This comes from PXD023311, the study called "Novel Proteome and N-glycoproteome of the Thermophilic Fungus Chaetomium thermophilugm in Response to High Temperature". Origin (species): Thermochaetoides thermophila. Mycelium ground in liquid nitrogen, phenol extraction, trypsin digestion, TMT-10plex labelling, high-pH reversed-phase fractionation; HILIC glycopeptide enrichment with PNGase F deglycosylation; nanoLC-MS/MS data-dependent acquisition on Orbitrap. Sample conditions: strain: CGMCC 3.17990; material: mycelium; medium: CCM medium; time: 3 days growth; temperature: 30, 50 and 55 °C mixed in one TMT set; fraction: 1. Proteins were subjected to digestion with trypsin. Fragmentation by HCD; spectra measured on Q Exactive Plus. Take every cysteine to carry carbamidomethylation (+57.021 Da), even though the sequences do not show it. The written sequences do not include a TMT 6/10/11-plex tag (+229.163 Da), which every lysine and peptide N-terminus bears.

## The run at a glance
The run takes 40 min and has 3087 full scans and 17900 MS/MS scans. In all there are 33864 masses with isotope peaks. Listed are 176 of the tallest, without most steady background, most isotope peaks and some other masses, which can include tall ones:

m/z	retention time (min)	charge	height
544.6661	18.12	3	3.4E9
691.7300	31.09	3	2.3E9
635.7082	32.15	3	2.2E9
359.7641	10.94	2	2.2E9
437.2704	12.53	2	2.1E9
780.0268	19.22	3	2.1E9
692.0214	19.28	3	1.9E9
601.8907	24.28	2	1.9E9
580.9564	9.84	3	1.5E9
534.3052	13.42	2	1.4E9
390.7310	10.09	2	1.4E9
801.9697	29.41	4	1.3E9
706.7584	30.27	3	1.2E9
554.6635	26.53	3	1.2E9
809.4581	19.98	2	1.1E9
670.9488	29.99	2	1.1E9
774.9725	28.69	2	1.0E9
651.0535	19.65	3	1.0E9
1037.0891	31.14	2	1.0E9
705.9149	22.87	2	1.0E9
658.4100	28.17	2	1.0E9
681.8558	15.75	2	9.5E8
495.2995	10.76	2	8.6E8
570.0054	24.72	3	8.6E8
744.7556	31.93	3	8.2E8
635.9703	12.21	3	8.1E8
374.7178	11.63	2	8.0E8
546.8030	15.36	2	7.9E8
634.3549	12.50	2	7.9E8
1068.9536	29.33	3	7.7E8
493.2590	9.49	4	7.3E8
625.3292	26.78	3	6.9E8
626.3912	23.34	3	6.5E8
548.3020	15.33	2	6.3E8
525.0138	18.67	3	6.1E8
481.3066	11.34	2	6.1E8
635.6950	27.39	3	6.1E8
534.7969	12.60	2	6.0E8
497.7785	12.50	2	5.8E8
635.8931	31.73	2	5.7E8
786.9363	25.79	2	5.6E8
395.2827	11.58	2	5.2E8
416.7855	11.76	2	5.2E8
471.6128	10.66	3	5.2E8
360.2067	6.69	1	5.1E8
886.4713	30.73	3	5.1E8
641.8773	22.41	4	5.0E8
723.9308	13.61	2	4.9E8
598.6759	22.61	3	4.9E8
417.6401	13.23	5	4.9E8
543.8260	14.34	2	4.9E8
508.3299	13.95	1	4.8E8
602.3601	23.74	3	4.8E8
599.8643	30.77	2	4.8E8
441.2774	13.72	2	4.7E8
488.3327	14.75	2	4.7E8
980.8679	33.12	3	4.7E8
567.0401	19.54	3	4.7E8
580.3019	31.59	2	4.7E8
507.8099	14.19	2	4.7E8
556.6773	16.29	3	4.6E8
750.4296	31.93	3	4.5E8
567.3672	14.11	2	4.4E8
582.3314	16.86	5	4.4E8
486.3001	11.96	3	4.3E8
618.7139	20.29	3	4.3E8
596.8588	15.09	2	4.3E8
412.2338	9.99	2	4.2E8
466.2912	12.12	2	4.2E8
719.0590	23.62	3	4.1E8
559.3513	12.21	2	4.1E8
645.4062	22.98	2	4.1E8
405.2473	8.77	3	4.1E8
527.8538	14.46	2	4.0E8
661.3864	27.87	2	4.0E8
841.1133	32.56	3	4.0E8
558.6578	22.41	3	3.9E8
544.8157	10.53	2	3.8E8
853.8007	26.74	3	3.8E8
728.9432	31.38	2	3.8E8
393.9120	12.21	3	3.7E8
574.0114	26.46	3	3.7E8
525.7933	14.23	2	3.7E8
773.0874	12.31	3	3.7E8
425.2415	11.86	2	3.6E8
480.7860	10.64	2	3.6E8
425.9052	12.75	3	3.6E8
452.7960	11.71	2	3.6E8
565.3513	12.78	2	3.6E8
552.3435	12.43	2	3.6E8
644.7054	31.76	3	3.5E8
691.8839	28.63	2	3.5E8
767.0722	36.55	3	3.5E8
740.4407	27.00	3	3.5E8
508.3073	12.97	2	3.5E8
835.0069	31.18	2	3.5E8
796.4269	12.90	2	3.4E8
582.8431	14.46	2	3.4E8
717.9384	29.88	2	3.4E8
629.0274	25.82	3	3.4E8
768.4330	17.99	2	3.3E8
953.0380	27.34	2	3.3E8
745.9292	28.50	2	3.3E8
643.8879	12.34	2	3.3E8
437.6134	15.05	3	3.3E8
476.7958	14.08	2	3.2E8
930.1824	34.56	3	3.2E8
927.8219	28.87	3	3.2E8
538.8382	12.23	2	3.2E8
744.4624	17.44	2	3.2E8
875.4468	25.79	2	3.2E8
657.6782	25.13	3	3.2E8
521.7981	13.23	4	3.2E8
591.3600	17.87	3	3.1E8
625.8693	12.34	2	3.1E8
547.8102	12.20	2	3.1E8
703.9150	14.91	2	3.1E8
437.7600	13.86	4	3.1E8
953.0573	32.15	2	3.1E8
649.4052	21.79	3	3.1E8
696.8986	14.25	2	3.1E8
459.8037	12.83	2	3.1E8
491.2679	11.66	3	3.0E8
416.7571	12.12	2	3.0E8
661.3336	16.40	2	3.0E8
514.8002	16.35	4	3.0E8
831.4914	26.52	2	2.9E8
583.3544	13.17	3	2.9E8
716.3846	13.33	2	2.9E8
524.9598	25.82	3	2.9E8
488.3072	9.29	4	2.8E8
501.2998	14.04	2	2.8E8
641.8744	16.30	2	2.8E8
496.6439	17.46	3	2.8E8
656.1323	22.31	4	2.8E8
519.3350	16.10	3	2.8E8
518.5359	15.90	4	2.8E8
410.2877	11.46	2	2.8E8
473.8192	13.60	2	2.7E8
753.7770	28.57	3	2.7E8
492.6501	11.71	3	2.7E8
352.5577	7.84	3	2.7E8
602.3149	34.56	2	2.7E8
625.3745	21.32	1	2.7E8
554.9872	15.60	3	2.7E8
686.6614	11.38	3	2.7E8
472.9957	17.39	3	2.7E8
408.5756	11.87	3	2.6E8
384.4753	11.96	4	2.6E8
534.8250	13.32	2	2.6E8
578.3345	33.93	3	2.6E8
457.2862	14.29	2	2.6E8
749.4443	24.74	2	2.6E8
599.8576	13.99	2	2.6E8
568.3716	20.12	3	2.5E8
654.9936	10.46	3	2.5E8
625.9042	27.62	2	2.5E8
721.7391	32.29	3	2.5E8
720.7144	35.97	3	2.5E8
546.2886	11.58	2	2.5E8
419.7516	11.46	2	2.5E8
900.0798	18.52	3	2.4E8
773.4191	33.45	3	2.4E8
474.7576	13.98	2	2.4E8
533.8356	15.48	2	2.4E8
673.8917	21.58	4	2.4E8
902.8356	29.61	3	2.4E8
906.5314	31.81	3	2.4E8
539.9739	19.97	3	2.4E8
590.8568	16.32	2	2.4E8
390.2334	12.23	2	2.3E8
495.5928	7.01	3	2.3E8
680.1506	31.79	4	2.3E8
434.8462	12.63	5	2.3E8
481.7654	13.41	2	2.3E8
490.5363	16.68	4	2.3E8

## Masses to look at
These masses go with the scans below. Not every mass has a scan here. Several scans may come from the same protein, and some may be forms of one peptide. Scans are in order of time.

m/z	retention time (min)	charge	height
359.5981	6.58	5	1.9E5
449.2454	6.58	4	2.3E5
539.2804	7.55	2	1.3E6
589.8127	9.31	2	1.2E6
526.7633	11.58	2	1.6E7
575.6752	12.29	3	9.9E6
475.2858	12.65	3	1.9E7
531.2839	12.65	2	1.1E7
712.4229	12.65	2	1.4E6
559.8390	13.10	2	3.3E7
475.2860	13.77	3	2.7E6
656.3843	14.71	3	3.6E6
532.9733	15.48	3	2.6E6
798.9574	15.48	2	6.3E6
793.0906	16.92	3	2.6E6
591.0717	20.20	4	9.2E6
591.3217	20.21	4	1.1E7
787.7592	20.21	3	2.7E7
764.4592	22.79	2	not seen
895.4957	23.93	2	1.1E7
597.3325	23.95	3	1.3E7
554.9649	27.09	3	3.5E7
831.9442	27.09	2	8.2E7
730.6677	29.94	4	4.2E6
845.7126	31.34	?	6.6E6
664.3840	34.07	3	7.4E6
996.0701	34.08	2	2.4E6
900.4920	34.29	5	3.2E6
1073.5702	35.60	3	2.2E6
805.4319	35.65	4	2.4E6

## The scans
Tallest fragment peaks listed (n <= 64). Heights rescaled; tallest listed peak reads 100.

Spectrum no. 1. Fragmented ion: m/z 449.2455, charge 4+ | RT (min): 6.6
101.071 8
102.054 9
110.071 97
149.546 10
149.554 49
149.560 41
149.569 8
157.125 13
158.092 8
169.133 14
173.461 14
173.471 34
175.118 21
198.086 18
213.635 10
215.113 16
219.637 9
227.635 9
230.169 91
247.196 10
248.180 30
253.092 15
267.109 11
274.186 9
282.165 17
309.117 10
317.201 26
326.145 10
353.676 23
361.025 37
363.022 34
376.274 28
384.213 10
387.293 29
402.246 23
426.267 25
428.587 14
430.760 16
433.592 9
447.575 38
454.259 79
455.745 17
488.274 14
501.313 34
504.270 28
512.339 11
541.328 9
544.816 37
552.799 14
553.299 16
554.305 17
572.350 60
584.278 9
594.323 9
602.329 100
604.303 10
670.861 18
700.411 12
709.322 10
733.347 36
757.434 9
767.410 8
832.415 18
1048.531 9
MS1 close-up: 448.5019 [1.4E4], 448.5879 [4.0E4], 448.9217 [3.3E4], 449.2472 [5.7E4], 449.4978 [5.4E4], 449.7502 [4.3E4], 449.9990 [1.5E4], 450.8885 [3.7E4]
Peak annotations: 376.274 = y1 +K, 430.760 = y5++, 488.274 = y6++ +D, 544.816 = y7++ +I, 602.329 = y8++ +D, 670.861 = y9++ +H, 447.575 = y9+++, 317.201 = b1 +S, 454.259 = b2 +H, 227.635 = b2++, 353.676 = b4++ +HD, 426.267 = a2, 110.071 = imm(H), 230.169 = whole tag
Possible identities:
1. SHHDIDRDNVK (prob. 85%)
2. other (prob. 15%)
Source protein: Protein transport protein SEC23 (CTHT_0066370, G0SGH7, Chaetomium thermophilum)

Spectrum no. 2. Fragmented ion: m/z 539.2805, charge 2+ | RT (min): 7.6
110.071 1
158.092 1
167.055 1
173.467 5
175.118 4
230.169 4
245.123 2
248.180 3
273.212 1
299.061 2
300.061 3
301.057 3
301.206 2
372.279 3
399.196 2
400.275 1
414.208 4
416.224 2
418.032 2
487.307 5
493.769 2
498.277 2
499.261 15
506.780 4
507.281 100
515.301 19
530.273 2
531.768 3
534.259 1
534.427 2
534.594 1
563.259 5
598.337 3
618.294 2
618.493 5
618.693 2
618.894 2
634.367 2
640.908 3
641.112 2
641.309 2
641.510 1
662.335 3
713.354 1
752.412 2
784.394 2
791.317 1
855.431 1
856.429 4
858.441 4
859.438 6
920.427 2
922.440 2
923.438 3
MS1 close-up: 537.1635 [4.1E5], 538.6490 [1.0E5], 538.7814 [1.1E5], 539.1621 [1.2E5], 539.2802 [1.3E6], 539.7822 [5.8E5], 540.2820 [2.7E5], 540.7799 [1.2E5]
Peak annotations: 175.118 = y1 +R, 416.224 = y4 +PGS, 563.259 = y5 +M[Oxidation], 301.206 = b1 +A, 400.275 = b2 +V, 515.301 = b3 +D, 662.335 = b4 +M[Oxidation], 158.092 = y1-NH3, 245.123 = y2-NH3, 399.196 = y4-NH3, 499.261 = y5-CH4SO, 713.354 = y7-CH4SO, 598.337 = b4-CH4SO, 752.412 = b6-CH4SO, 273.212 = a1, 372.279 = a2, 487.307 = a3, 507.281 = prec-CH4SO++, 530.273 = prec-H2O++, 230.169 = whole tag
Possible identities:
1. AVDM[Oxidation]PGSR (prob. 99%)
Source protein: Putative recessive suppressor of secretory protein (CTHT_0073800, G0SHY3, Chaetomium thermophilum)

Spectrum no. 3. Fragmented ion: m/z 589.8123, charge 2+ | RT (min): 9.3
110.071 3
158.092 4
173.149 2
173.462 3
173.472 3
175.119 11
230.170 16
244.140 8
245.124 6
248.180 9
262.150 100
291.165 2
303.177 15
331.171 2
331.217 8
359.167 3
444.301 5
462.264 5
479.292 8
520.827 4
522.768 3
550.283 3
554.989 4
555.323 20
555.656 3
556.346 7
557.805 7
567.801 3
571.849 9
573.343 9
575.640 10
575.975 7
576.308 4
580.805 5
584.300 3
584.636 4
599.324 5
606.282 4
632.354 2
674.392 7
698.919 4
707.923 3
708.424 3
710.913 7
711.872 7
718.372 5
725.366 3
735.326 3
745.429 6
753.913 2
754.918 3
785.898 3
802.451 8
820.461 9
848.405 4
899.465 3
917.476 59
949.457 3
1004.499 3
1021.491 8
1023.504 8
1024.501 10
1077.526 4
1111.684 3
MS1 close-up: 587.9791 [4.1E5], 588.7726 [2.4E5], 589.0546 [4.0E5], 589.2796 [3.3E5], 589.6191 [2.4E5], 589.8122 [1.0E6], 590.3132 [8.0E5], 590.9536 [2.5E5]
Peak annotations: 175.119 = y1 +R, 262.150 = y2 +S, 606.282 = y6, 735.326 = y7 +E, 848.405 = y8 +I, 331.217 = b1 +T, 444.301 = b2 +I, 573.343 = b3 +E, 674.392 = b4 +T, 745.429 = b5 +A, 802.451 = b6 +G, 917.476 = b7 +N[Deamidated], 1004.499 = b8 +S, 158.092 = y1-NH3, 244.140 = y2-H2O, 245.124 = y2-NH3, 359.167 = y3-H2O, 899.465 = b7-H2O, 580.805 = prec-H2O++, 230.170 = whole tag
Possible identities:
1. TIETAGN[Deamidated]SR (prob. 99%)
Source protein: Putative recessive suppressor of secretory protein (CTHT_0073800, G0SHY3, Chaetomium thermophilum)

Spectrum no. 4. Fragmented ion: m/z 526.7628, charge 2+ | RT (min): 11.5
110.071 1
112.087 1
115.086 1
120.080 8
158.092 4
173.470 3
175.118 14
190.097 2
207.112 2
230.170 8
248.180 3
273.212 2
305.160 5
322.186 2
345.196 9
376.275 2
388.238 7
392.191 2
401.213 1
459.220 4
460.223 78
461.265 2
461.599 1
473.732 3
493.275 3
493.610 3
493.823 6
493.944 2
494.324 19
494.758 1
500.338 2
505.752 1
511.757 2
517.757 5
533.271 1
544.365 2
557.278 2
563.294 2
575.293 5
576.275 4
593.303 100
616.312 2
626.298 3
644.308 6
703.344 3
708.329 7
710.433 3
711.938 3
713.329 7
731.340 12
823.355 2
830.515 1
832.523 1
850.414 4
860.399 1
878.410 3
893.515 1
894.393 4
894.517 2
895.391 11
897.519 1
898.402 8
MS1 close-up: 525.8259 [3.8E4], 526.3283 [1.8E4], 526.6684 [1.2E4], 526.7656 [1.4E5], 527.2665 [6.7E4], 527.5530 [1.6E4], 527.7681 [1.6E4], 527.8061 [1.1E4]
Peak annotations: 175.118 = y1 +R, 322.186 = y2 +F, 593.303 = y5 +PSS, 708.329 = y6 +D, 345.196 = b1 +D, 460.223 = b2 +D, 557.278 = b3 +P, 644.308 = b4 +S, 731.340 = b5 +S, 878.410 = b6 +F, 158.092 = y1-NH3, 305.160 = y2-NH3, 392.191 = y3-NH3, 575.293 = y5-H2O, 576.275 = y5-NH3, 626.298 = b4-H2O, 713.329 = b5-H2O, 860.399 = b6-H2O, 616.312 = a4, 703.344 = a5, 850.414 = a6, 517.757 = prec-H2O++, 112.087 = imm(R-NH3), 120.080 = imm(F), 230.170 = whole tag
Possible identities:
1. DDPSSFR (prob. 99%)
Source protein: Protein transport protein SEC23 (CTHT_0066370, G0SGH7, Chaetomium thermophilum)

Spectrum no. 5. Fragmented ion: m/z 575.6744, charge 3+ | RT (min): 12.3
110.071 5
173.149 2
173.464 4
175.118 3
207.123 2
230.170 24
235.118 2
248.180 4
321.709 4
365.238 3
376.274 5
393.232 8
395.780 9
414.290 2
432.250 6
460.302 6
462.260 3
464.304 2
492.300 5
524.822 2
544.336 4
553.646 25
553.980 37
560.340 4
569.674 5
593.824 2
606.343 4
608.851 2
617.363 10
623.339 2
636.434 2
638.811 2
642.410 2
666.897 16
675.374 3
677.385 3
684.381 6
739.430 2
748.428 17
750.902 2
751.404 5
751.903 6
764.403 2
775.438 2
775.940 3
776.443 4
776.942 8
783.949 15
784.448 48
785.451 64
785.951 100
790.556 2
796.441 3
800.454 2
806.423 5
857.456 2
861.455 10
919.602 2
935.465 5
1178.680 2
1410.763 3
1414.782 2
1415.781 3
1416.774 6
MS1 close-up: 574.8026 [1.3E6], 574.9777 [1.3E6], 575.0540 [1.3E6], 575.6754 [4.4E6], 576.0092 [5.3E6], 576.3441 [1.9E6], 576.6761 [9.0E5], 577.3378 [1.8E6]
Peak annotations: 376.274 = y1 +K, 790.556 = y3 +GK, 395.780 = y3++, 919.602 = y4 +E, 460.302 = y4++, 524.822 = y5++ +E, 560.340 = y6++ +A, 617.363 = y7++ +N, 666.897 = y8++ +V, 393.232 = b1 +Y, 492.300 = b2 +V, 606.343 = b3 +N, 677.385 = b4 +A, 806.423 = b5 +E, 935.465 = b6 +E, 675.374 = b8++ +GK, 608.851 = y7-NH3++, 365.238 = a1, 464.304 = a2, 569.674 = prec-H2O+++, 230.170 = whole tag
Possible identities:
1. YVNAEEGKK (prob. 99%)
Source protein: Putative recessive suppressor of secretory protein (CTHT_0073800, G0SHY3, Chaetomium thermophilum)

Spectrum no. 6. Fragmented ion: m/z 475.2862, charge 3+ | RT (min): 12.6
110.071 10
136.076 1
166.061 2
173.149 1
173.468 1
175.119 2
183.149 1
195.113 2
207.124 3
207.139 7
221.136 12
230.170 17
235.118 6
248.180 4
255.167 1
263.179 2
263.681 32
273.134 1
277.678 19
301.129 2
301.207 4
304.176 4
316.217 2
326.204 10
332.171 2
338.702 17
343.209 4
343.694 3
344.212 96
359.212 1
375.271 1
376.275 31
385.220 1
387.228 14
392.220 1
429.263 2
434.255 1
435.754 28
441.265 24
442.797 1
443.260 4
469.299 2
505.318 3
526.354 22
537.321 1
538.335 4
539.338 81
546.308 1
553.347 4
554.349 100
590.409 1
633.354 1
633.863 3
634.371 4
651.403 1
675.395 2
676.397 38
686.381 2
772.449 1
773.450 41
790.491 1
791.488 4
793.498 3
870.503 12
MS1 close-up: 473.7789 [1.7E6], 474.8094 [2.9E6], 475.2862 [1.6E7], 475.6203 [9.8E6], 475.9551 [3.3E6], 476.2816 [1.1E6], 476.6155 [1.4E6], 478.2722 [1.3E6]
Peak annotations: 376.275 = y1 +K, 539.338 = y2 +Y, 676.397 = y3 +H, 338.702 = y3++, 773.450 = y4 +P, 387.228 = y4++, 870.503 = y5 +P, 435.754 = y5++, 344.212 = b1 +N, 441.265 = b2 +P, 554.349 = b3 +L, 651.403 = b4 +P, 443.260 = b6++ +PH, 537.321 = b3-NH3, 634.371 = b4-NH3, 434.255 = b6-H2O++, 316.217 = a1, 526.354 = a3, 195.113 = int(PP), 207.124 = int(PH-CO), 235.118 = int(PH), 273.134 = int(HY-CO), 301.129 = int(HY), 332.171 = int(PPH), 110.071 = imm(H), 136.076 = imm(Y), 230.170 = whole tag
Possible identities:
1. NPLPPHYK (prob. 99%)
Source protein: Protein transport protein SEC23 (CTHT_0066370, G0SGH7, Chaetomium thermophilum)

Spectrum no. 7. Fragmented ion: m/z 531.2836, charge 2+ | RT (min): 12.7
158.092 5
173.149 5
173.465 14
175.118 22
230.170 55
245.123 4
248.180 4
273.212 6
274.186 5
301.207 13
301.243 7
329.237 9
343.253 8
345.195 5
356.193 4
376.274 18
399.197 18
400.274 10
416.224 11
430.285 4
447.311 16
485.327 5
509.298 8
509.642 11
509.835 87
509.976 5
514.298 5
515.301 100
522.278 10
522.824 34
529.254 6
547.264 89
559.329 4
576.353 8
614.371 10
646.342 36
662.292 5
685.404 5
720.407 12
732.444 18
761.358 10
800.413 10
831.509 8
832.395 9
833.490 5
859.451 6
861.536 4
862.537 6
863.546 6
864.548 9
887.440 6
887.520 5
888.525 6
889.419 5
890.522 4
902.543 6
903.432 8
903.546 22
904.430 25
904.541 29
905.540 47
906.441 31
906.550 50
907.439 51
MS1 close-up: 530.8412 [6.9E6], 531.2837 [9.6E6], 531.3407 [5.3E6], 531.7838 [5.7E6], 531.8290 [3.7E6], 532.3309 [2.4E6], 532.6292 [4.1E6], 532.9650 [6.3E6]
Relative to scan 2, this peptide measures about 15.99 Da lighter. Recurring here: that scan's b1, b2, b3, y1 and y4. Moved by the same mass: scan 2's b4 to 646.342, y5 to 547.264.
Peak annotations: 175.118 = y1 +R, 416.224 = y4 +PGS, 547.264 = y5 +M, 662.292 = y6 +D, 761.358 = y7 +V, 301.207 = b1 +A, 400.274 = b2 +V, 515.301 = b3 +D, 646.342 = b4 +M, 800.413 = b6 +PG, 887.440 = b7 +S, 158.092 = y1-NH3, 245.123 = y2-NH3, 399.197 = y4-NH3, 529.254 = y5-H2O, 273.212 = a1, 859.451 = a7, 522.278 = prec-H2O++, 230.170 = whole tag
Possible identities:
1. AVDMPGSR (prob. 99%)
Source protein: Putative recessive suppressor of secretory protein (CTHT_0073800, G0SHY3, Chaetomium thermophilum)

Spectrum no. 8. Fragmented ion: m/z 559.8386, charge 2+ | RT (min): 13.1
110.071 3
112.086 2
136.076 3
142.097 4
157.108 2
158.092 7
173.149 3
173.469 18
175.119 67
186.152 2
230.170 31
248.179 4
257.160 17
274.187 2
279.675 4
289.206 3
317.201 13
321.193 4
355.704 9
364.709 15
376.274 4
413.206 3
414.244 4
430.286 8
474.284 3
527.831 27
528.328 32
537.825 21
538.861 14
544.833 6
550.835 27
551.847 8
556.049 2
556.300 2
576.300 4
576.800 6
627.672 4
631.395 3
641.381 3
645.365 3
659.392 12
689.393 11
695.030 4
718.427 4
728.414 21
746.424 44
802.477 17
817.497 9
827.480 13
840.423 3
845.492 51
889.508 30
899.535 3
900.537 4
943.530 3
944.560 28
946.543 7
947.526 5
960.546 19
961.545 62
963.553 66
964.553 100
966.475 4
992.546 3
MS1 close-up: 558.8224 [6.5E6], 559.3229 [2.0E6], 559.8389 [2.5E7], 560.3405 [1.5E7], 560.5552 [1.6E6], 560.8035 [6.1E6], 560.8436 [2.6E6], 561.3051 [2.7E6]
Peak annotations: 175.119 = y1 +R, 274.187 = y2 +V, 689.393 = y6, 802.477 = y7 +L, 317.201 = b1 +S, 430.286 = b2 +L, 659.392 = b4 +QT, 746.424 = b5 +S, 845.492 = b6 +V, 944.560 = b7 +V, 157.108 = y1-H2O, 158.092 = y1-NH3, 257.160 = y2-NH3, 641.381 = b4-H2O, 728.414 = b5-H2O, 827.480 = b6-H2O, 289.206 = a1, 631.395 = a4, 718.427 = a5, 817.497 = a6, 550.835 = prec-H2O++, 112.086 = imm(R-NH3), 230.170 = whole tag
Possible identities:
1. SLQTSVVR (prob. 99%)
Source protein: Putative recessive suppressor of secretory protein (CTHT_0073800, G0SHY3, Chaetomium thermophilum)

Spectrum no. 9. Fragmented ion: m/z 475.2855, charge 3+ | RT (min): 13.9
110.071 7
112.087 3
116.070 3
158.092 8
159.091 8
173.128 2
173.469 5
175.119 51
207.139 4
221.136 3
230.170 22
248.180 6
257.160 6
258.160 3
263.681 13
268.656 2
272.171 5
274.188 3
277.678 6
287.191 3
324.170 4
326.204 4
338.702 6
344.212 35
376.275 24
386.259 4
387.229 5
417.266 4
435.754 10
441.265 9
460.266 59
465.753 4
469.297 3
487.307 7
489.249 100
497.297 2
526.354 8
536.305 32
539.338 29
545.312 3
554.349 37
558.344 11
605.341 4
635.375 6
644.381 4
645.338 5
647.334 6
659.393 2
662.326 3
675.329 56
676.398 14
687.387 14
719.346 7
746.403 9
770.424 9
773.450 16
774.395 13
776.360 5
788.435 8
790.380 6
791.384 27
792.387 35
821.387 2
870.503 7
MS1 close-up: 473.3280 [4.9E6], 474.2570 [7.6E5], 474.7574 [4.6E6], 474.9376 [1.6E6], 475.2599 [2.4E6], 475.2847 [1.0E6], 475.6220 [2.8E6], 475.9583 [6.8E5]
Same precursor as scan 6. Shared peaks include that scan's y1, y2, y3, y3++, y4, y4++, y5 and y5++.
Peak annotations: 376.275 = y1 +K, 539.338 = y2 +Y, 676.398 = y3 +H, 338.702 = y3++, 773.450 = y4 +P, 387.229 = y4++, 870.503 = y5 +P, 435.754 = y5++, 344.212 = b1 +N, 441.265 = b2 +P, 554.349 = b3 +L, 526.354 = a3, 110.071 = imm(H), 230.170 = whole tag
Possible identities:
1. NPLPPHYK (prob. 99%)
Source protein: Protein transport protein SEC23 (CTHT_0066370, G0SGH7, Chaetomium thermophilum)

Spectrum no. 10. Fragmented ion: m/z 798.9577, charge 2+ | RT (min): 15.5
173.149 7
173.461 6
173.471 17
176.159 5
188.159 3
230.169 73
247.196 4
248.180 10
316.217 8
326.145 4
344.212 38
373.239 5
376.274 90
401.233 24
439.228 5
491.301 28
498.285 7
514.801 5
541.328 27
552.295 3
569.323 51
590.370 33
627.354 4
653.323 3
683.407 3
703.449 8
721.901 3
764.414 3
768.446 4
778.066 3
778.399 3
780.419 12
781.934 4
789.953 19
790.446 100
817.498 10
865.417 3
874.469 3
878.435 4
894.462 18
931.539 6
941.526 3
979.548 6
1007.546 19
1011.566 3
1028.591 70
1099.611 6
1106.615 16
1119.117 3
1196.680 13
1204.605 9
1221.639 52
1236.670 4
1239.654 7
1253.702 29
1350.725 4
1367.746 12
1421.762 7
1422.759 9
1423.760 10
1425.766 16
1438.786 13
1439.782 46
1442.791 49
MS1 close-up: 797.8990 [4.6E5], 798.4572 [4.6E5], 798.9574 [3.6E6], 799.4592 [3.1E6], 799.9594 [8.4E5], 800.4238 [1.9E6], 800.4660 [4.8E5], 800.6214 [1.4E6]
Peak annotations: 376.274 = y1 +K, 491.301 = y2 +D, 590.370 = y3 +V, 703.449 = y4 +I, 817.498 = y5 +N, 931.539 = y6 +N, 1028.591 = y7 +P, 514.801 = y7++, 1196.680 = y9 +PA, 1253.702 = y10 +G, 627.354 = y10++, 344.212 = b1 +N, 401.233 = b2 +G, 498.285 = b3 +P, 569.323 = b4 +A, 780.419 = b6 +PN, 894.462 = b7 +N, 1007.546 = b8 +I, 1106.615 = b9 +V, 1221.639 = b10 +D, 1011.566 = y7-NH3, 1236.670 = y10-NH3, 552.295 = b4-NH3, 1204.605 = b10-NH3, 316.217 = a1, 373.239 = a2, 541.328 = a4, 979.548 = a8, 789.953 = prec-H2O++, 790.446 = prec-NH3++, 326.145 = int(PNN), 439.228 = int(PNNI), 653.323 = int(PNNIVD), 230.169 = whole tag
Possible identities:
1. NGPAPNNIVDK (prob. 99%)
Source protein: Histone acetyltransferase type B catalytic subunit (CTHT_0069790, G0SHF0, Chaetomium thermophilum)

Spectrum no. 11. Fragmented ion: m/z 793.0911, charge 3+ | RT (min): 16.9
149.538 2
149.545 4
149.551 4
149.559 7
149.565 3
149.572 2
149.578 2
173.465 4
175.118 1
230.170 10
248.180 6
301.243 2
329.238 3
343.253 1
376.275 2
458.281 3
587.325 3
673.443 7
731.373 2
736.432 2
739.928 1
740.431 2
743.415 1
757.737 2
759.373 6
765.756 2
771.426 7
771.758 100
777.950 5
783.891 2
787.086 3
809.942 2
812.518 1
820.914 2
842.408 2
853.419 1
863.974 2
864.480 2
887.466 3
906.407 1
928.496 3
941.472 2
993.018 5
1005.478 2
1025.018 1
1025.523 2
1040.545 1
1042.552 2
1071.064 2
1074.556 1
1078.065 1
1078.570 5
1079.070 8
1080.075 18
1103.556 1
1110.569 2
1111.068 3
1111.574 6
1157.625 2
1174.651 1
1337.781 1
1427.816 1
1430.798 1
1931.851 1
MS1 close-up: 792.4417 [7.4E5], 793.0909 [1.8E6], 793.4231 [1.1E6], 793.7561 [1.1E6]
Peak annotations: 376.275 = y1 +K, 673.443 = y4 +PLS, 1174.651 = y8, 736.432 = y11++ +VVV, 1025.018 = y16++, 329.238 = b1 +V, 458.281 = b2 +E, 587.325 = b3 +E, 759.373 = b5 +GD, 906.407 = b6 +M[Oxidation], 1005.478 = b7 +V, 812.518 = y5-NH3, 1157.625 = y8-NH3, 887.466 = y14-NH3++, 993.018 = y16-CH4SO++, 842.408 = b6-CH4SO, 941.472 = b7-CH4SO, 1040.545 = b8-CH4SO, 301.243 = a1, 731.373 = a5, 771.758 = prec-CH4SO+++, 787.086 = prec-H2O+++, 230.170 = whole tag, 1025.523 = y16++ iso1
Possible identities:
1. VEEGDM[Oxidation]VVVGQCRPLSK (prob. 99%)
Source protein: 40S ribosomal protein S11-like protein (CTHT_0060290, G0SF00, Chaetomium thermophilum)

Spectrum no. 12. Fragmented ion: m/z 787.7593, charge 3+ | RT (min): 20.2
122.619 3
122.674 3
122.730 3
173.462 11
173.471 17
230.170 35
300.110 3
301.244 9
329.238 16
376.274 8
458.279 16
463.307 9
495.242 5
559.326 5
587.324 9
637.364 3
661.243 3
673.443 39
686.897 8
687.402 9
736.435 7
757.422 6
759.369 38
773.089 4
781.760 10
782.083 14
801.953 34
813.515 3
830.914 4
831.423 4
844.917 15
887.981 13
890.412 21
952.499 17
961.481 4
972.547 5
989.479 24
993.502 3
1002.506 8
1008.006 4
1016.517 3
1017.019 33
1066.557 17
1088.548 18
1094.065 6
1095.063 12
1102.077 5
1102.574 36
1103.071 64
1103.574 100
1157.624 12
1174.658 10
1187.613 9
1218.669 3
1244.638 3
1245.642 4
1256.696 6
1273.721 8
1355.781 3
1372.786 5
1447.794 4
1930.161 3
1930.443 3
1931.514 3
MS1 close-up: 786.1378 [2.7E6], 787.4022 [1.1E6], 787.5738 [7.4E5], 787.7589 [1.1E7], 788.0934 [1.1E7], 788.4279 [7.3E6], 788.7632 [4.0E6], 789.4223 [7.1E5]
Compared with scan 11, the neutral mass is about 16.00 Da lighter. Recurring here: scan 11's b1, b2, b3, b5, y1, y4, y8 and y11++. Moved by the same mass, divided by the ion's charge: scan 11's b6 to 890.412, b7 to 989.479, y16++ to 1017.019.
Peak annotations: 376.274 = y1 +K, 463.307 = y2 +S, 673.443 = y4 +PL, 559.326 = y7++ +QCR, 1174.658 = y8 +G, 1273.721 = y9 +V, 637.364 = y9++, 1372.786 = y10 +V, 686.897 = y10++, 736.435 = y11++ +V, 801.953 = y12++ +M, 887.981 = y14++ +GD, 952.499 = y15++ +E, 1017.019 = y16++ +E, 329.238 = b1 +V, 458.279 = b2 +E, 587.324 = b3 +E, 759.369 = b5 +GD, 890.412 = b6 +M, 989.479 = b7 +V, 1088.548 = b8 +V, 1187.613 = b9 +V, 1244.638 = b10 +G, 844.917 = b13++ +QCR, 993.502 = b16++ +PLS, 972.547 = y6-NH3, 1157.624 = y8-NH3, 1256.696 = y9-NH3, 1008.006 = y16-H2O++, 301.244 = a1, 961.481 = a7, 781.760 = prec-H2O+++, 782.083 = prec-NH3+++, 230.170 = whole tag, 687.402 = y10++ iso1, 1245.642 = b10 iso1
Possible identities:
1. VEEGDMVVVGQCRPLSK (prob. 99%)
Source protein: 40S ribosomal protein S11-like protein (CTHT_0060290, G0SF00, Chaetomium thermophilum)

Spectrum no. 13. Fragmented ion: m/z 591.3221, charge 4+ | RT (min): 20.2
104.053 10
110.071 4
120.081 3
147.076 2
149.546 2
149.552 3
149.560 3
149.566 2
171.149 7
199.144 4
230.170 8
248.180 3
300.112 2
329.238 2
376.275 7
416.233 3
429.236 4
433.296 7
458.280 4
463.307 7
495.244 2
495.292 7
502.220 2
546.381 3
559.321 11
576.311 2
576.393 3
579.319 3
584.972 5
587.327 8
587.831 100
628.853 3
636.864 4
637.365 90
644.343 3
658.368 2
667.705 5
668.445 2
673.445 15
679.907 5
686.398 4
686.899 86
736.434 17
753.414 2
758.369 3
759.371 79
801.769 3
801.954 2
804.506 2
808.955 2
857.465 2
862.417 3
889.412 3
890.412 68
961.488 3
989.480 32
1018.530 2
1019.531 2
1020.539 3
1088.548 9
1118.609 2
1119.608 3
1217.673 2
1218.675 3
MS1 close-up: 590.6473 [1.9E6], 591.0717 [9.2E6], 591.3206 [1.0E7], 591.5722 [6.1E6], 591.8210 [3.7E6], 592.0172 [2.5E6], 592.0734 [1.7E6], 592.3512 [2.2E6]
Peak annotations: 376.275 = y1 +K, 463.307 = y2 +S, 576.393 = y3 +L, 673.445 = y4 +P, 495.292 = y6++ +CR, 559.321 = y7++ +Q, 587.831 = y8++ +G, 637.365 = y9++ +V, 686.899 = y10++ +V, 736.434 = y11++ +V, 801.954 = y12++ +M, 329.238 = b1 +V, 458.280 = b2 +E, 587.327 = b3 +E, 644.343 = b4 +G, 759.371 = b5 +D, 890.412 = b6 +M, 989.480 = b7 +V, 1088.548 = b8 +V, 579.319 = y8-NH3++, 628.853 = y9-NH3++, 862.417 = a6, 961.488 = a7, 171.149 = int(VV-CO), 199.144 = int(VV), 502.220 = int(GQCR), 104.053 = imm(M), 230.170 = whole tag
Possible identities:
1. VEEGDMVVVGQCRPLSK isolated at M+1 (prob. 99%)
Source protein: 40S ribosomal protein S11-like protein (CTHT_0060290, G0SF00, Chaetomium thermophilum)

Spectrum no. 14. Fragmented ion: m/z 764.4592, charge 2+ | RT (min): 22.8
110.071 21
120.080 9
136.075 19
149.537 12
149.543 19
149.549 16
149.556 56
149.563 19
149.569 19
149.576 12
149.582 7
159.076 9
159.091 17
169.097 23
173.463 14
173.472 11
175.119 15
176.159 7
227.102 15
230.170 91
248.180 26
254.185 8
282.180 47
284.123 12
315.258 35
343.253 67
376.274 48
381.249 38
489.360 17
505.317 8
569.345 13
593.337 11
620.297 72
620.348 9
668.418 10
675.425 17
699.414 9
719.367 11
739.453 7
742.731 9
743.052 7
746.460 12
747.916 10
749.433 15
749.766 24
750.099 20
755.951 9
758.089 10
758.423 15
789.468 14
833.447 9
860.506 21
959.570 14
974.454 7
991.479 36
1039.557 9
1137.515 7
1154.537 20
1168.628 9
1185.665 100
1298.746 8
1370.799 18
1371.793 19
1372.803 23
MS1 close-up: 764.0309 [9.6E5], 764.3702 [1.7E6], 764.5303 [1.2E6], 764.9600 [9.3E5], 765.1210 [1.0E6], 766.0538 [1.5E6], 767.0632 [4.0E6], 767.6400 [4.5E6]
Peak annotations: 376.274 = y1 +K, 489.360 = y2 +L, 675.425 = y4 +GE, 789.468 = y5 +N, 860.506 = y6 +A, 959.570 = y7 +V, 1185.665 = y9 +PE, 593.337 = y9++, 343.253 = b1 +L, 569.345 = b3 +PE, 668.418 = b4 +V, 739.453 = b5 +A, 1039.557 = b8 +NGE, 1168.628 = y9-NH3, 315.258 = a1, 755.951 = prec-NH3++, 230.170 = whole tag
Possible identities:
1. LPEVANGELK (prob. 99%)
Source protein: Vacuolar-sorting protein SNF7 (CTHT_0052810, G0SDS4, Chaetomium thermophilum)

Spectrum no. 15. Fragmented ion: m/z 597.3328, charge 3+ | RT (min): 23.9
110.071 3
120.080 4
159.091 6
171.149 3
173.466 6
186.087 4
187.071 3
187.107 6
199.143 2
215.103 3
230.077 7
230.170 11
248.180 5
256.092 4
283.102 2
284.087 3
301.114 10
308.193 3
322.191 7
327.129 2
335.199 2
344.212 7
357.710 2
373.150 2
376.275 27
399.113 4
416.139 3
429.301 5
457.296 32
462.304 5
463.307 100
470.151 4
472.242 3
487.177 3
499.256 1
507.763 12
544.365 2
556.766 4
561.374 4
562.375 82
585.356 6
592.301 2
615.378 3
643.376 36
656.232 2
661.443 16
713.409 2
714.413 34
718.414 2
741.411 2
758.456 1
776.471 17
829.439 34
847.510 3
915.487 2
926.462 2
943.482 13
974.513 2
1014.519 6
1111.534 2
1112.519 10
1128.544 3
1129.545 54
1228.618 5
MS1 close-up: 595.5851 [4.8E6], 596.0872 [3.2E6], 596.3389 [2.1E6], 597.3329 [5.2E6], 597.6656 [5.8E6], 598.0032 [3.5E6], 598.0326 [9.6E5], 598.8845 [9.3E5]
Peak annotations: 376.275 = y1 +K, 463.307 = y2 +S, 562.375 = y3 +V, 661.443 = y4 +V, 776.471 = y5 +D, 847.510 = y6 +A, 344.212 = b1 +N, 457.296 = b2 +I, 643.376 = b3 +W, 714.413 = b4 +A, 829.439 = b5 +D, 943.482 = b6 +N, 1014.519 = b7 +A, 1129.545 = b8 +D, 1228.618 = b9 +V, 544.365 = y3-H2O, 758.456 = y5-H2O, 926.462 = b6-NH3, 1111.534 = b8-H2O, 1112.519 = b8-NH3, 429.301 = a2, 615.378 = a3, 915.487 = a6, 171.149 = int(VV-CO), 186.087 = int(NA), 187.071 = int(AD), 187.107 = int(VS), 199.143 = int(VV), 215.103 = int(DV), 230.077 = int(DN), 301.114 = int(ADN), 373.150 = int(WAD), 416.139 = int(DNAD), 159.091 = imm(W), 230.170 = whole tag
Possible identities:
1. NIWADNADVVSK (prob. 99%)
Source protein: Putative recessive suppressor of secretory protein (CTHT_0073800, G0SHY3, Chaetomium thermophilum)

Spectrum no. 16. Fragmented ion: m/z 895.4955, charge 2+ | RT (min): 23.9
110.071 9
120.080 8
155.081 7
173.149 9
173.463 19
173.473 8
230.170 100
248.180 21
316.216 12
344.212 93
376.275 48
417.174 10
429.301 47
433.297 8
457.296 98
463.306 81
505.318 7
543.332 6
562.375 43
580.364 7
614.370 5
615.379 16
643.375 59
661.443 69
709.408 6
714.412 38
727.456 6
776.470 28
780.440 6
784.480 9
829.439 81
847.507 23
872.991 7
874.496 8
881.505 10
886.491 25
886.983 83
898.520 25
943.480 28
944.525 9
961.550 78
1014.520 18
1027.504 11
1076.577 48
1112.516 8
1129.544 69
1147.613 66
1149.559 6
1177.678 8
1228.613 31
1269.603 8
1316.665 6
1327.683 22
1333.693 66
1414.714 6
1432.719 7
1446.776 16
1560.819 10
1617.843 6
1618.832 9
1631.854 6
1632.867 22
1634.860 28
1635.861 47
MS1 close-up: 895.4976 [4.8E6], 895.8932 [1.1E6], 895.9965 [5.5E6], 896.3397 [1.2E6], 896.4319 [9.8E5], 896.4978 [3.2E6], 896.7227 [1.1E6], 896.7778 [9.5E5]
The same neutral mass as scan 15, at another charge and at about the same time. The peaks in common include scan 15's b8, b9, y1, y2, y3, y4, y5 and y6.
Peak annotations: 376.275 = y1 +K, 463.306 = y2 +S, 562.375 = y3 +V, 661.443 = y4 +V, 776.470 = y5 +D, 847.507 = y6 +A, 961.550 = y7 +N, 1076.577 = y8 +D, 1147.613 = y9 +A, 1333.693 = y10 +W, 1446.776 = y11 +I, 344.212 = b1 +N, 457.296 = b2 +I, 643.375 = b3 +W, 714.412 = b4 +A, 829.439 = b5 +D, 943.480 = b6 +N, 1014.520 = b7 +A, 1129.544 = b8 +D, 1228.613 = b9 +V, 1327.683 = b10 +V, 1414.714 = b11 +S, 944.525 = y7-NH3, 1316.665 = y10-NH3, 1112.516 = b8-NH3, 316.216 = a1, 429.301 = a2, 615.379 = a3, 886.491 = prec-H2O++, 886.983 = prec-NH3++, 230.170 = whole tag
Possible identities:
1. NIWADNADVVSK (prob. 99%)
Source protein: Putative recessive suppressor of secretory protein (CTHT_0073800, G0SHY3, Chaetomium thermophilum)

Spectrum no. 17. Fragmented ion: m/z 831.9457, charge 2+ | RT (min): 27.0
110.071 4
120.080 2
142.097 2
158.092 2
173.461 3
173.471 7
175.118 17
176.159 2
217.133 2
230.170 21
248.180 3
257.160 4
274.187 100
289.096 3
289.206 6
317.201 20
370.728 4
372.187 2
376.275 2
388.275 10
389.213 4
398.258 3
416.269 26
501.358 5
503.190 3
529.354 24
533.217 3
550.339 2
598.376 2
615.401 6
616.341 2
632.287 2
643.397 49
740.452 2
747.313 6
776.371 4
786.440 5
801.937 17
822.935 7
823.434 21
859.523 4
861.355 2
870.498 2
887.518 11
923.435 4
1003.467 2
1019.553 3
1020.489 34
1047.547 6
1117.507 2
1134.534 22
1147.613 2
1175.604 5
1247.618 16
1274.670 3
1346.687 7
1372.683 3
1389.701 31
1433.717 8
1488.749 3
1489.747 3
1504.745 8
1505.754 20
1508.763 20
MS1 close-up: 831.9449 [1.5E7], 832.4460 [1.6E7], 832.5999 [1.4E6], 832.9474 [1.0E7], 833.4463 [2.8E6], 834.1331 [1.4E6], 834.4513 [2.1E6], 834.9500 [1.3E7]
Peak annotations: 175.118 = y1 +R, 274.187 = y2 +V, 389.213 = y3 +D, 616.341 = y5 +QV, 776.371 = y6 +C, 923.435 = y7 +F, 1020.489 = y8 +P, 1134.534 = y9 +N, 1247.618 = y10 +L, 1346.687 = y11 +V, 317.201 = b1 +S, 416.269 = b2 +V, 529.354 = b3 +L, 643.397 = b4 +N, 740.452 = b5 +P, 887.518 = b6 +F, 1047.547 = b7 +C, 1175.604 = b8 +Q, 1274.670 = b9 +V, 1389.701 = b10 +D, 158.092 = y1-NH3, 257.160 = y2-NH3, 372.187 = y3-NH3, 1003.467 = y8-NH3, 1117.507 = y9-NH3, 398.258 = b2-H2O, 870.498 = b6-NH3, 1372.683 = b10-NH3, 289.206 = a1, 388.275 = a2, 501.358 = a3, 615.401 = a4, 859.523 = a6, 1019.553 = a7, 1147.613 = a8, 822.935 = prec-H2O++, 823.434 = prec-NH3++, 289.096 = int(CQ), 503.190 = int(CQVD), 533.217 = int(PFCQ), 632.287 = int(PFCQV), 747.313 = int(PFCQVD), 120.080 = imm(F), 230.170 = whole tag
Possible identities:
1. SVLNPFCQVDVR (prob. 99%)
Source protein: Protein transport protein SEC23 (CTHT_0066370, G0SGH7, Chaetomium thermophilum)

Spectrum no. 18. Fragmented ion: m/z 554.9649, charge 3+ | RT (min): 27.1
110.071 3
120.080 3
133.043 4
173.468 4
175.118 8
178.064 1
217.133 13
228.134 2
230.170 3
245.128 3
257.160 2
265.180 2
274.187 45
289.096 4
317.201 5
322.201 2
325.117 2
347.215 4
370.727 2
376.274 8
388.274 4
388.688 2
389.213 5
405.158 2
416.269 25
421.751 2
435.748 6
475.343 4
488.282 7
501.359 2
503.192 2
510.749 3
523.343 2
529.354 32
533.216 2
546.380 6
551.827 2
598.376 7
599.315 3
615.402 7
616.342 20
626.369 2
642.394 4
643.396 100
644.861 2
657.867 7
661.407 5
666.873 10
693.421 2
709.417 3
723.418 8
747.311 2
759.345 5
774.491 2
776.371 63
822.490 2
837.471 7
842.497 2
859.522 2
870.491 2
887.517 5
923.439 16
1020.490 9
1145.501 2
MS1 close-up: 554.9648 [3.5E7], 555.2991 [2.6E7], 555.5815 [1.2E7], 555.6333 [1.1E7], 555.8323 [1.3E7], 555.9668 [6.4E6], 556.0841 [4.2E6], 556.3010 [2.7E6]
The same neutral mass as scan 17, at another charge and at about the same time. Shared peaks include that scan's b6, y1, y2, y3, y5, y6, y7 and y8.
Peak annotations: 175.118 = y1 +R, 274.187 = y2 +V, 389.213 = y3 +D, 488.282 = y4 +V, 616.342 = y5 +Q, 776.371 = y6 +C, 388.688 = y6++, 923.439 = y7 +F, 1020.490 = y8 +P, 510.749 = y8++, 317.201 = b1 +S, 416.269 = b2 +V, 529.354 = b3 +L, 643.396 = b4 +N, 887.517 = b6 +PF, 257.160 = y2-NH3, 599.315 = y5-NH3, 759.345 = y6-NH3, 626.369 = b4-NH3, 723.418 = b5-NH3, 870.491 = b6-NH3, 388.274 = a2, 501.359 = a3, 615.402 = a4, 859.522 = a6, 217.133 = int(PF-CO), 228.134 = int(LN), 245.128 = int(PF), 289.096 = int(CQ), 405.158 = int(PFC), 503.192 = int(CQVD), 533.216 = int(PFCQ), 747.311 = int(PFCQVD), 120.080 = imm(F), 133.043 = imm(C(cam)), 230.170 = whole tag
Possible identities:
1. SVLNPFCQVDVR (prob. 99%)
Source protein: Protein transport protein SEC23 (CTHT_0066370, G0SGH7, Chaetomium thermophilum)

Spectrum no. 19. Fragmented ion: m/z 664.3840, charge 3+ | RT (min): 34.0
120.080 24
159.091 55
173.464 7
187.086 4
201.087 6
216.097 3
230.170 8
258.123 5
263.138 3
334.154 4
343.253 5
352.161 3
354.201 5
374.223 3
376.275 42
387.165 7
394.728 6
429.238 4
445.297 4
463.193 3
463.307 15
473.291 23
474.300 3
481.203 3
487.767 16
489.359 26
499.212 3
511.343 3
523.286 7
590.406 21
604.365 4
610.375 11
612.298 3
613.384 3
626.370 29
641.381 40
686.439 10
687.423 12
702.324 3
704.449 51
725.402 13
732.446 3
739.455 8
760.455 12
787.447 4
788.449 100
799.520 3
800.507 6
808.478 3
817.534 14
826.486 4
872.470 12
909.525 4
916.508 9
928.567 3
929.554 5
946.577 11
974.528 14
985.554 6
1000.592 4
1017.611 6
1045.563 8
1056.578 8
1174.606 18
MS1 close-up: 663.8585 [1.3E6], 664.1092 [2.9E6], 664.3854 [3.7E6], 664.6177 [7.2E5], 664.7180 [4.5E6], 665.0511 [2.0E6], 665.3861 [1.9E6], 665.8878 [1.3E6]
Peak annotations: 376.275 = y1 +K, 489.359 = y2 +L, 590.406 = y3 +T, 704.449 = y4 +N, 817.534 = y5 +I, 946.577 = y6 +E, 1017.611 = y7 +A, 374.223 = b2 +GS, 473.291 = b3 +V, 641.381 = b5 +PA, 788.449 = b6 +F, 974.528 = b7 +W, 1045.563 = b8 +A, 1174.606 = b9 +E, 686.439 = y4-H2O, 687.423 = y4-NH3, 799.520 = y5-H2O, 800.507 = y5-NH3, 928.567 = y6-H2O, 929.554 = y6-NH3, 1000.592 = y7-NH3, 445.297 = a3, 613.384 = a5, 760.455 = a6, 201.087 = int(AE), 216.097 = int(NT), 258.123 = int(WA), 334.154 = int(FW), 387.165 = int(WAE), 702.324 = int(PAFWAE), 120.080 = imm(F), 159.091 = imm(W), 230.170 = whole tag
Possible identities:
1. GSVPAFWAEINTLK (prob. 99%)
Source protein: Putative recessive suppressor of secretory protein (CTHT_0073800, G0SHY3, Chaetomium thermophilum)

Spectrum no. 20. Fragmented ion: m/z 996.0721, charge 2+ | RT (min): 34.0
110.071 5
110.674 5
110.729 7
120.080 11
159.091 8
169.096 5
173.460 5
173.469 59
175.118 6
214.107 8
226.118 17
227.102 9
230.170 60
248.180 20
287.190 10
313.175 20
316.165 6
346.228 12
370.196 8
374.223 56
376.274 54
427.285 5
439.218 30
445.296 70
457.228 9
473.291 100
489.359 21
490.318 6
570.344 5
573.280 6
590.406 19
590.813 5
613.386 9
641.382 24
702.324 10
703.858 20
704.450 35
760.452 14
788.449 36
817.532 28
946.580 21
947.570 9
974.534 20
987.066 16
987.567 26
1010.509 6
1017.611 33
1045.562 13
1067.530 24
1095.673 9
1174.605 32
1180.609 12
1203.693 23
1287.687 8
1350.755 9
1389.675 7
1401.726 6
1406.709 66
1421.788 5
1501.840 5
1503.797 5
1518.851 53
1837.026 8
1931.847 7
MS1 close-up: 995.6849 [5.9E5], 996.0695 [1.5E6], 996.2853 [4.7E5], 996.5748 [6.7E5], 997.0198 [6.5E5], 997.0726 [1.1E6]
Same neutral mass as scan 19, at another charge and at about the same time. Recurring here: that scan's b9, y1, y2, y3, y4, y5, y6 and y7.
Peak annotations: 376.274 = y1 +K, 489.359 = y2 +L, 590.406 = y3 +T, 704.450 = y4 +N, 817.532 = y5 +I, 946.580 = y6 +E, 1017.611 = y7 +A, 1203.693 = y8 +W, 1350.755 = y9 +F, 1421.788 = y10 +A, 1518.851 = y11 +P, 287.190 = b1 +G, 374.223 = b2 +S, 473.291 = b3 +V, 570.344 = b4 +P, 641.382 = b5 +A, 788.449 = b6 +F, 974.534 = b7 +W, 1045.562 = b8 +A, 1174.605 = b9 +E, 1287.687 = b10 +I, 1401.726 = b11 +N, 346.228 = a2, 445.296 = a3, 613.386 = a5, 760.452 = a6, 987.066 = prec-H2O++, 987.567 = prec-NH3++, 169.096 = int(PA), 316.165 = int(PAF), 573.280 = int(PAFWA), 702.324 = int(PAFWAE), 120.080 = imm(F), 159.091 = imm(W), 230.170 = whole tag
Possible identities:
1. GSVPAFWAEINTLK (prob. 99%)
Source protein: Putative recessive suppressor of secretory protein (CTHT_0073800, G0SHY3, Chaetomium thermophilum)

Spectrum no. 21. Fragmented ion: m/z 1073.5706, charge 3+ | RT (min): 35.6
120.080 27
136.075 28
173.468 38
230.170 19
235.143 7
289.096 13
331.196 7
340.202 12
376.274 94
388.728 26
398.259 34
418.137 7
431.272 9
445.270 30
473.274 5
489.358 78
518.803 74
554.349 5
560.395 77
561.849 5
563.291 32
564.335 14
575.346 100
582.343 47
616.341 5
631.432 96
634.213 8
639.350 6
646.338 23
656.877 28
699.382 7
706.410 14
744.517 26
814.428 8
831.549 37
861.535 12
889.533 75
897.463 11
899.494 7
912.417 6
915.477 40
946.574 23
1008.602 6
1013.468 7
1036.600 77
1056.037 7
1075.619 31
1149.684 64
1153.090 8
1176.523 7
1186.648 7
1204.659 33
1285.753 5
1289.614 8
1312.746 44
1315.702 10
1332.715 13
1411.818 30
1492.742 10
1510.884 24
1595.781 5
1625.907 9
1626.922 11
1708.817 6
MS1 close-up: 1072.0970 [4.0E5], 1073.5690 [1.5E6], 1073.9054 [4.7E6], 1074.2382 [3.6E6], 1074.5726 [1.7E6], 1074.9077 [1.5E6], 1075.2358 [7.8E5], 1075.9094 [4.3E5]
Peak annotations: 376.274 = y1 +K, 489.358 = y2 +L, 560.395 = y3 +A, 631.432 = y4 +A, 744.517 = y5 +L, 831.549 = y6 +S, 946.574 = y7 +D, 1075.619 = y8 +E, 1204.659 = y9 +E, 1332.715 = y10 +Q, 1492.742 = y11 +C, 1708.817 = y13 +DT, 398.259 = b2 +PA, 582.343 = b4 +PS, 889.533 = b7 +PPI, 1036.600 = b8 +F, 1149.684 = b9 +L, 1312.746 = b10 +Y, 1411.818 = b11 +V, 1510.884 = b12 +V, 1625.907 = b13 +D, 1186.648 = y9-H2O, 1315.702 = y10-NH3, 564.335 = b4-H2O, 554.349 = a4, 861.535 = a7, 1008.602 = a8, 289.096 = int(CQ), 418.137 = int(CQE), 639.350 = int(PSPPIF), 120.080 = imm(F), 136.075 = imm(Y), 230.170 = whole tag, 1626.922 = b13 iso1
Possible identities:
1. PAPSPPIFLYVVDTCQEEDSLAALK (prob. 99%)
Source protein: Protein transport protein SEC23 (CTHT_0066370, G0SGH7, Chaetomium thermophilum)

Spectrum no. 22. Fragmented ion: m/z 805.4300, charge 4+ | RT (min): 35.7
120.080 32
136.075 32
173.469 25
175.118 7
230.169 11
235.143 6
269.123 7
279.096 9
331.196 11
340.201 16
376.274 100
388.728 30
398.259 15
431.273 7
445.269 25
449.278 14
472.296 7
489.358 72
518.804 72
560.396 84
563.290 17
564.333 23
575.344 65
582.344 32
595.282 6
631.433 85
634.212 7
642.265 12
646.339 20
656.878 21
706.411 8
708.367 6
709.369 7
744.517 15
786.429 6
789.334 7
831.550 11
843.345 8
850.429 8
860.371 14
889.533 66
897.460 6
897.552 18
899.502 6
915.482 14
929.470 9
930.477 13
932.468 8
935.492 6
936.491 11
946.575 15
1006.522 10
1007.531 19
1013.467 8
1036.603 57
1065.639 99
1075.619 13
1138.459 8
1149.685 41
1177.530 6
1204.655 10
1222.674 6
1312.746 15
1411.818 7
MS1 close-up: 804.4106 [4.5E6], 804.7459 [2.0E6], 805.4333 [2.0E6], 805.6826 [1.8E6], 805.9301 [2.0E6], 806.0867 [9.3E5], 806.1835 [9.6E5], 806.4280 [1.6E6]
Same neutral mass as scan 21, at another charge and at about the same time. Recurring here: that scan's y2, y3, y4, y5, y6, y7, y8 and y9.
Peak annotations: 376.274 = y1 +K, 489.358 = y2 +L, 560.396 = y3 +A, 631.433 = y4 +A, 744.517 = y5 +L, 831.550 = y6 +S, 946.575 = y7 +D, 1075.619 = y8 +E, 1204.655 = y9 +E, 398.259 = b2 +PA, 582.344 = b4 +PS, 889.533 = b7 +PPI, 1036.603 = b8 +F, 1149.685 = b9 +L, 1312.746 = b10 +Y, 1411.818 = b11 +V, 564.333 = b4-H2O, 120.080 = imm(F), 136.075 = imm(Y), 230.169 = whole tag
Possible identities:
1. PAPSPPIFLYVVDTCQEEDSLAALK (prob. 99%)
Source protein: Protein transport protein SEC23 (CTHT_0066370, G0SGH7, Chaetomium thermophilum)

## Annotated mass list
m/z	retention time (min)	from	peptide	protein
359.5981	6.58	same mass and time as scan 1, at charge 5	SHHDIDRDNVK	Protein transport protein SEC23 (G0SGH7)
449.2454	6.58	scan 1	SHHDIDRDNVK	Protein transport protein SEC23 (G0SGH7)
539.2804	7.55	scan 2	AVDM[Oxidation]PGSR	Putative recessive suppressor of secretory protein (G0SHY3)
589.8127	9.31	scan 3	TIETAGN[Deamidated]SR	Putative recessive suppressor of secretory protein (G0SHY3)
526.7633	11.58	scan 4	DDPSSFR	Protein transport protein SEC23 (G0SGH7)
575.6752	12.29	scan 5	YVNAEEGKK	Putative recessive suppressor of secretory protein (G0SHY3)
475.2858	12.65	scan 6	NPLPPHYK	Protein transport protein SEC23 (G0SGH7)
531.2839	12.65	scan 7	AVDMPGSR	Putative recessive suppressor of secretory protein (G0SHY3)
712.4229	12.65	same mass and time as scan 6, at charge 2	NPLPPHYK	Protein transport protein SEC23 (G0SGH7)
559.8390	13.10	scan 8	SLQTSVVR	Putative recessive suppressor of secretory protein (G0SHY3)
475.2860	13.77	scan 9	NPLPPHYK	Protein transport protein SEC23 (G0SGH7)
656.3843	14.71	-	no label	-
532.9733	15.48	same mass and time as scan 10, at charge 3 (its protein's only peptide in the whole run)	NGPAPNNIVDK	Histone acetyltransferase type B catalytic subunit (G0SHF0) (rests on one peptide)
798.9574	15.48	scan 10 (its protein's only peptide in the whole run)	NGPAPNNIVDK	Histone acetyltransferase type B catalytic subunit (G0SHF0) (rests on one peptide)
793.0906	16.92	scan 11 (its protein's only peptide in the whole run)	VEEGDM[Oxidation]VVVGQCRPLSK	40S ribosomal protein S11-like protein (G0SF00) (rests on one peptide)
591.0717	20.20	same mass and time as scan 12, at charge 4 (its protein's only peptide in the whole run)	VEEGDMVVVGQCRPLSK	40S ribosomal protein S11-like protein (G0SF00) (rests on one peptide)
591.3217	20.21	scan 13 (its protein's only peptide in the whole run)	VEEGDMVVVGQCRPLSK isolated at M+1	40S ribosomal protein S11-like protein (G0SF00) (rests on one peptide)
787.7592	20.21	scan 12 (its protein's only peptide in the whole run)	VEEGDMVVVGQCRPLSK	40S ribosomal protein S11-like protein (G0SF00) (rests on one peptide)
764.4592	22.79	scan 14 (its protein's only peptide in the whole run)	LPEVANGELK	Vacuolar-sorting protein SNF7 (G0SDS4) (rests on one peptide)
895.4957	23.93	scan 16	NIWADNADVVSK	Putative recessive suppressor of secretory protein (G0SHY3)
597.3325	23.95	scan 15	NIWADNADVVSK	Putative recessive suppressor of secretory protein (G0SHY3)
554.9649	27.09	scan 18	SVLNPFCQVDVR	Protein transport protein SEC23 (G0SGH7)
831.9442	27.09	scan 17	SVLNPFCQVDVR	Protein transport protein SEC23 (G0SGH7)
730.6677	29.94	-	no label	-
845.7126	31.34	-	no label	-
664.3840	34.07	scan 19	GSVPAFWAEINTLK	Putative recessive suppressor of secretory protein (G0SHY3)
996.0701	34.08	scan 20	GSVPAFWAEINTLK	Putative recessive suppressor of secretory protein (G0SHY3)
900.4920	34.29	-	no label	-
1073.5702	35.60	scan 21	PAPSPPIFLYVVDTCQEEDSLAALK	Protein transport protein SEC23 (G0SGH7)
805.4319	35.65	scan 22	PAPSPPIFLYVVDTCQEEDSLAALK	Protein transport protein SEC23 (G0SGH7)

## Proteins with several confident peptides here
- Scans 1, 4, 6, 9, 17, 18, 21 and 22: 5 peptides of Protein transport protein SEC23 (CTHT_0066370, G0SGH7, Chaetomium thermophilum). These scans cover residues 69-80, 93-100, 125-149, 315-325 and 566-572 of its 773 residues.
- Scans 2, 3, 5, 7, 8, 15, 16, 19 and 20: 6 peptides of Putative recessive suppressor of secretory protein (CTHT_0073800, G0SHY3, Chaetomium thermophilum). These scans cover residues 284-297, 375-383, 428-435, 450-457, 508-519 and 707-715 of its 718 residues.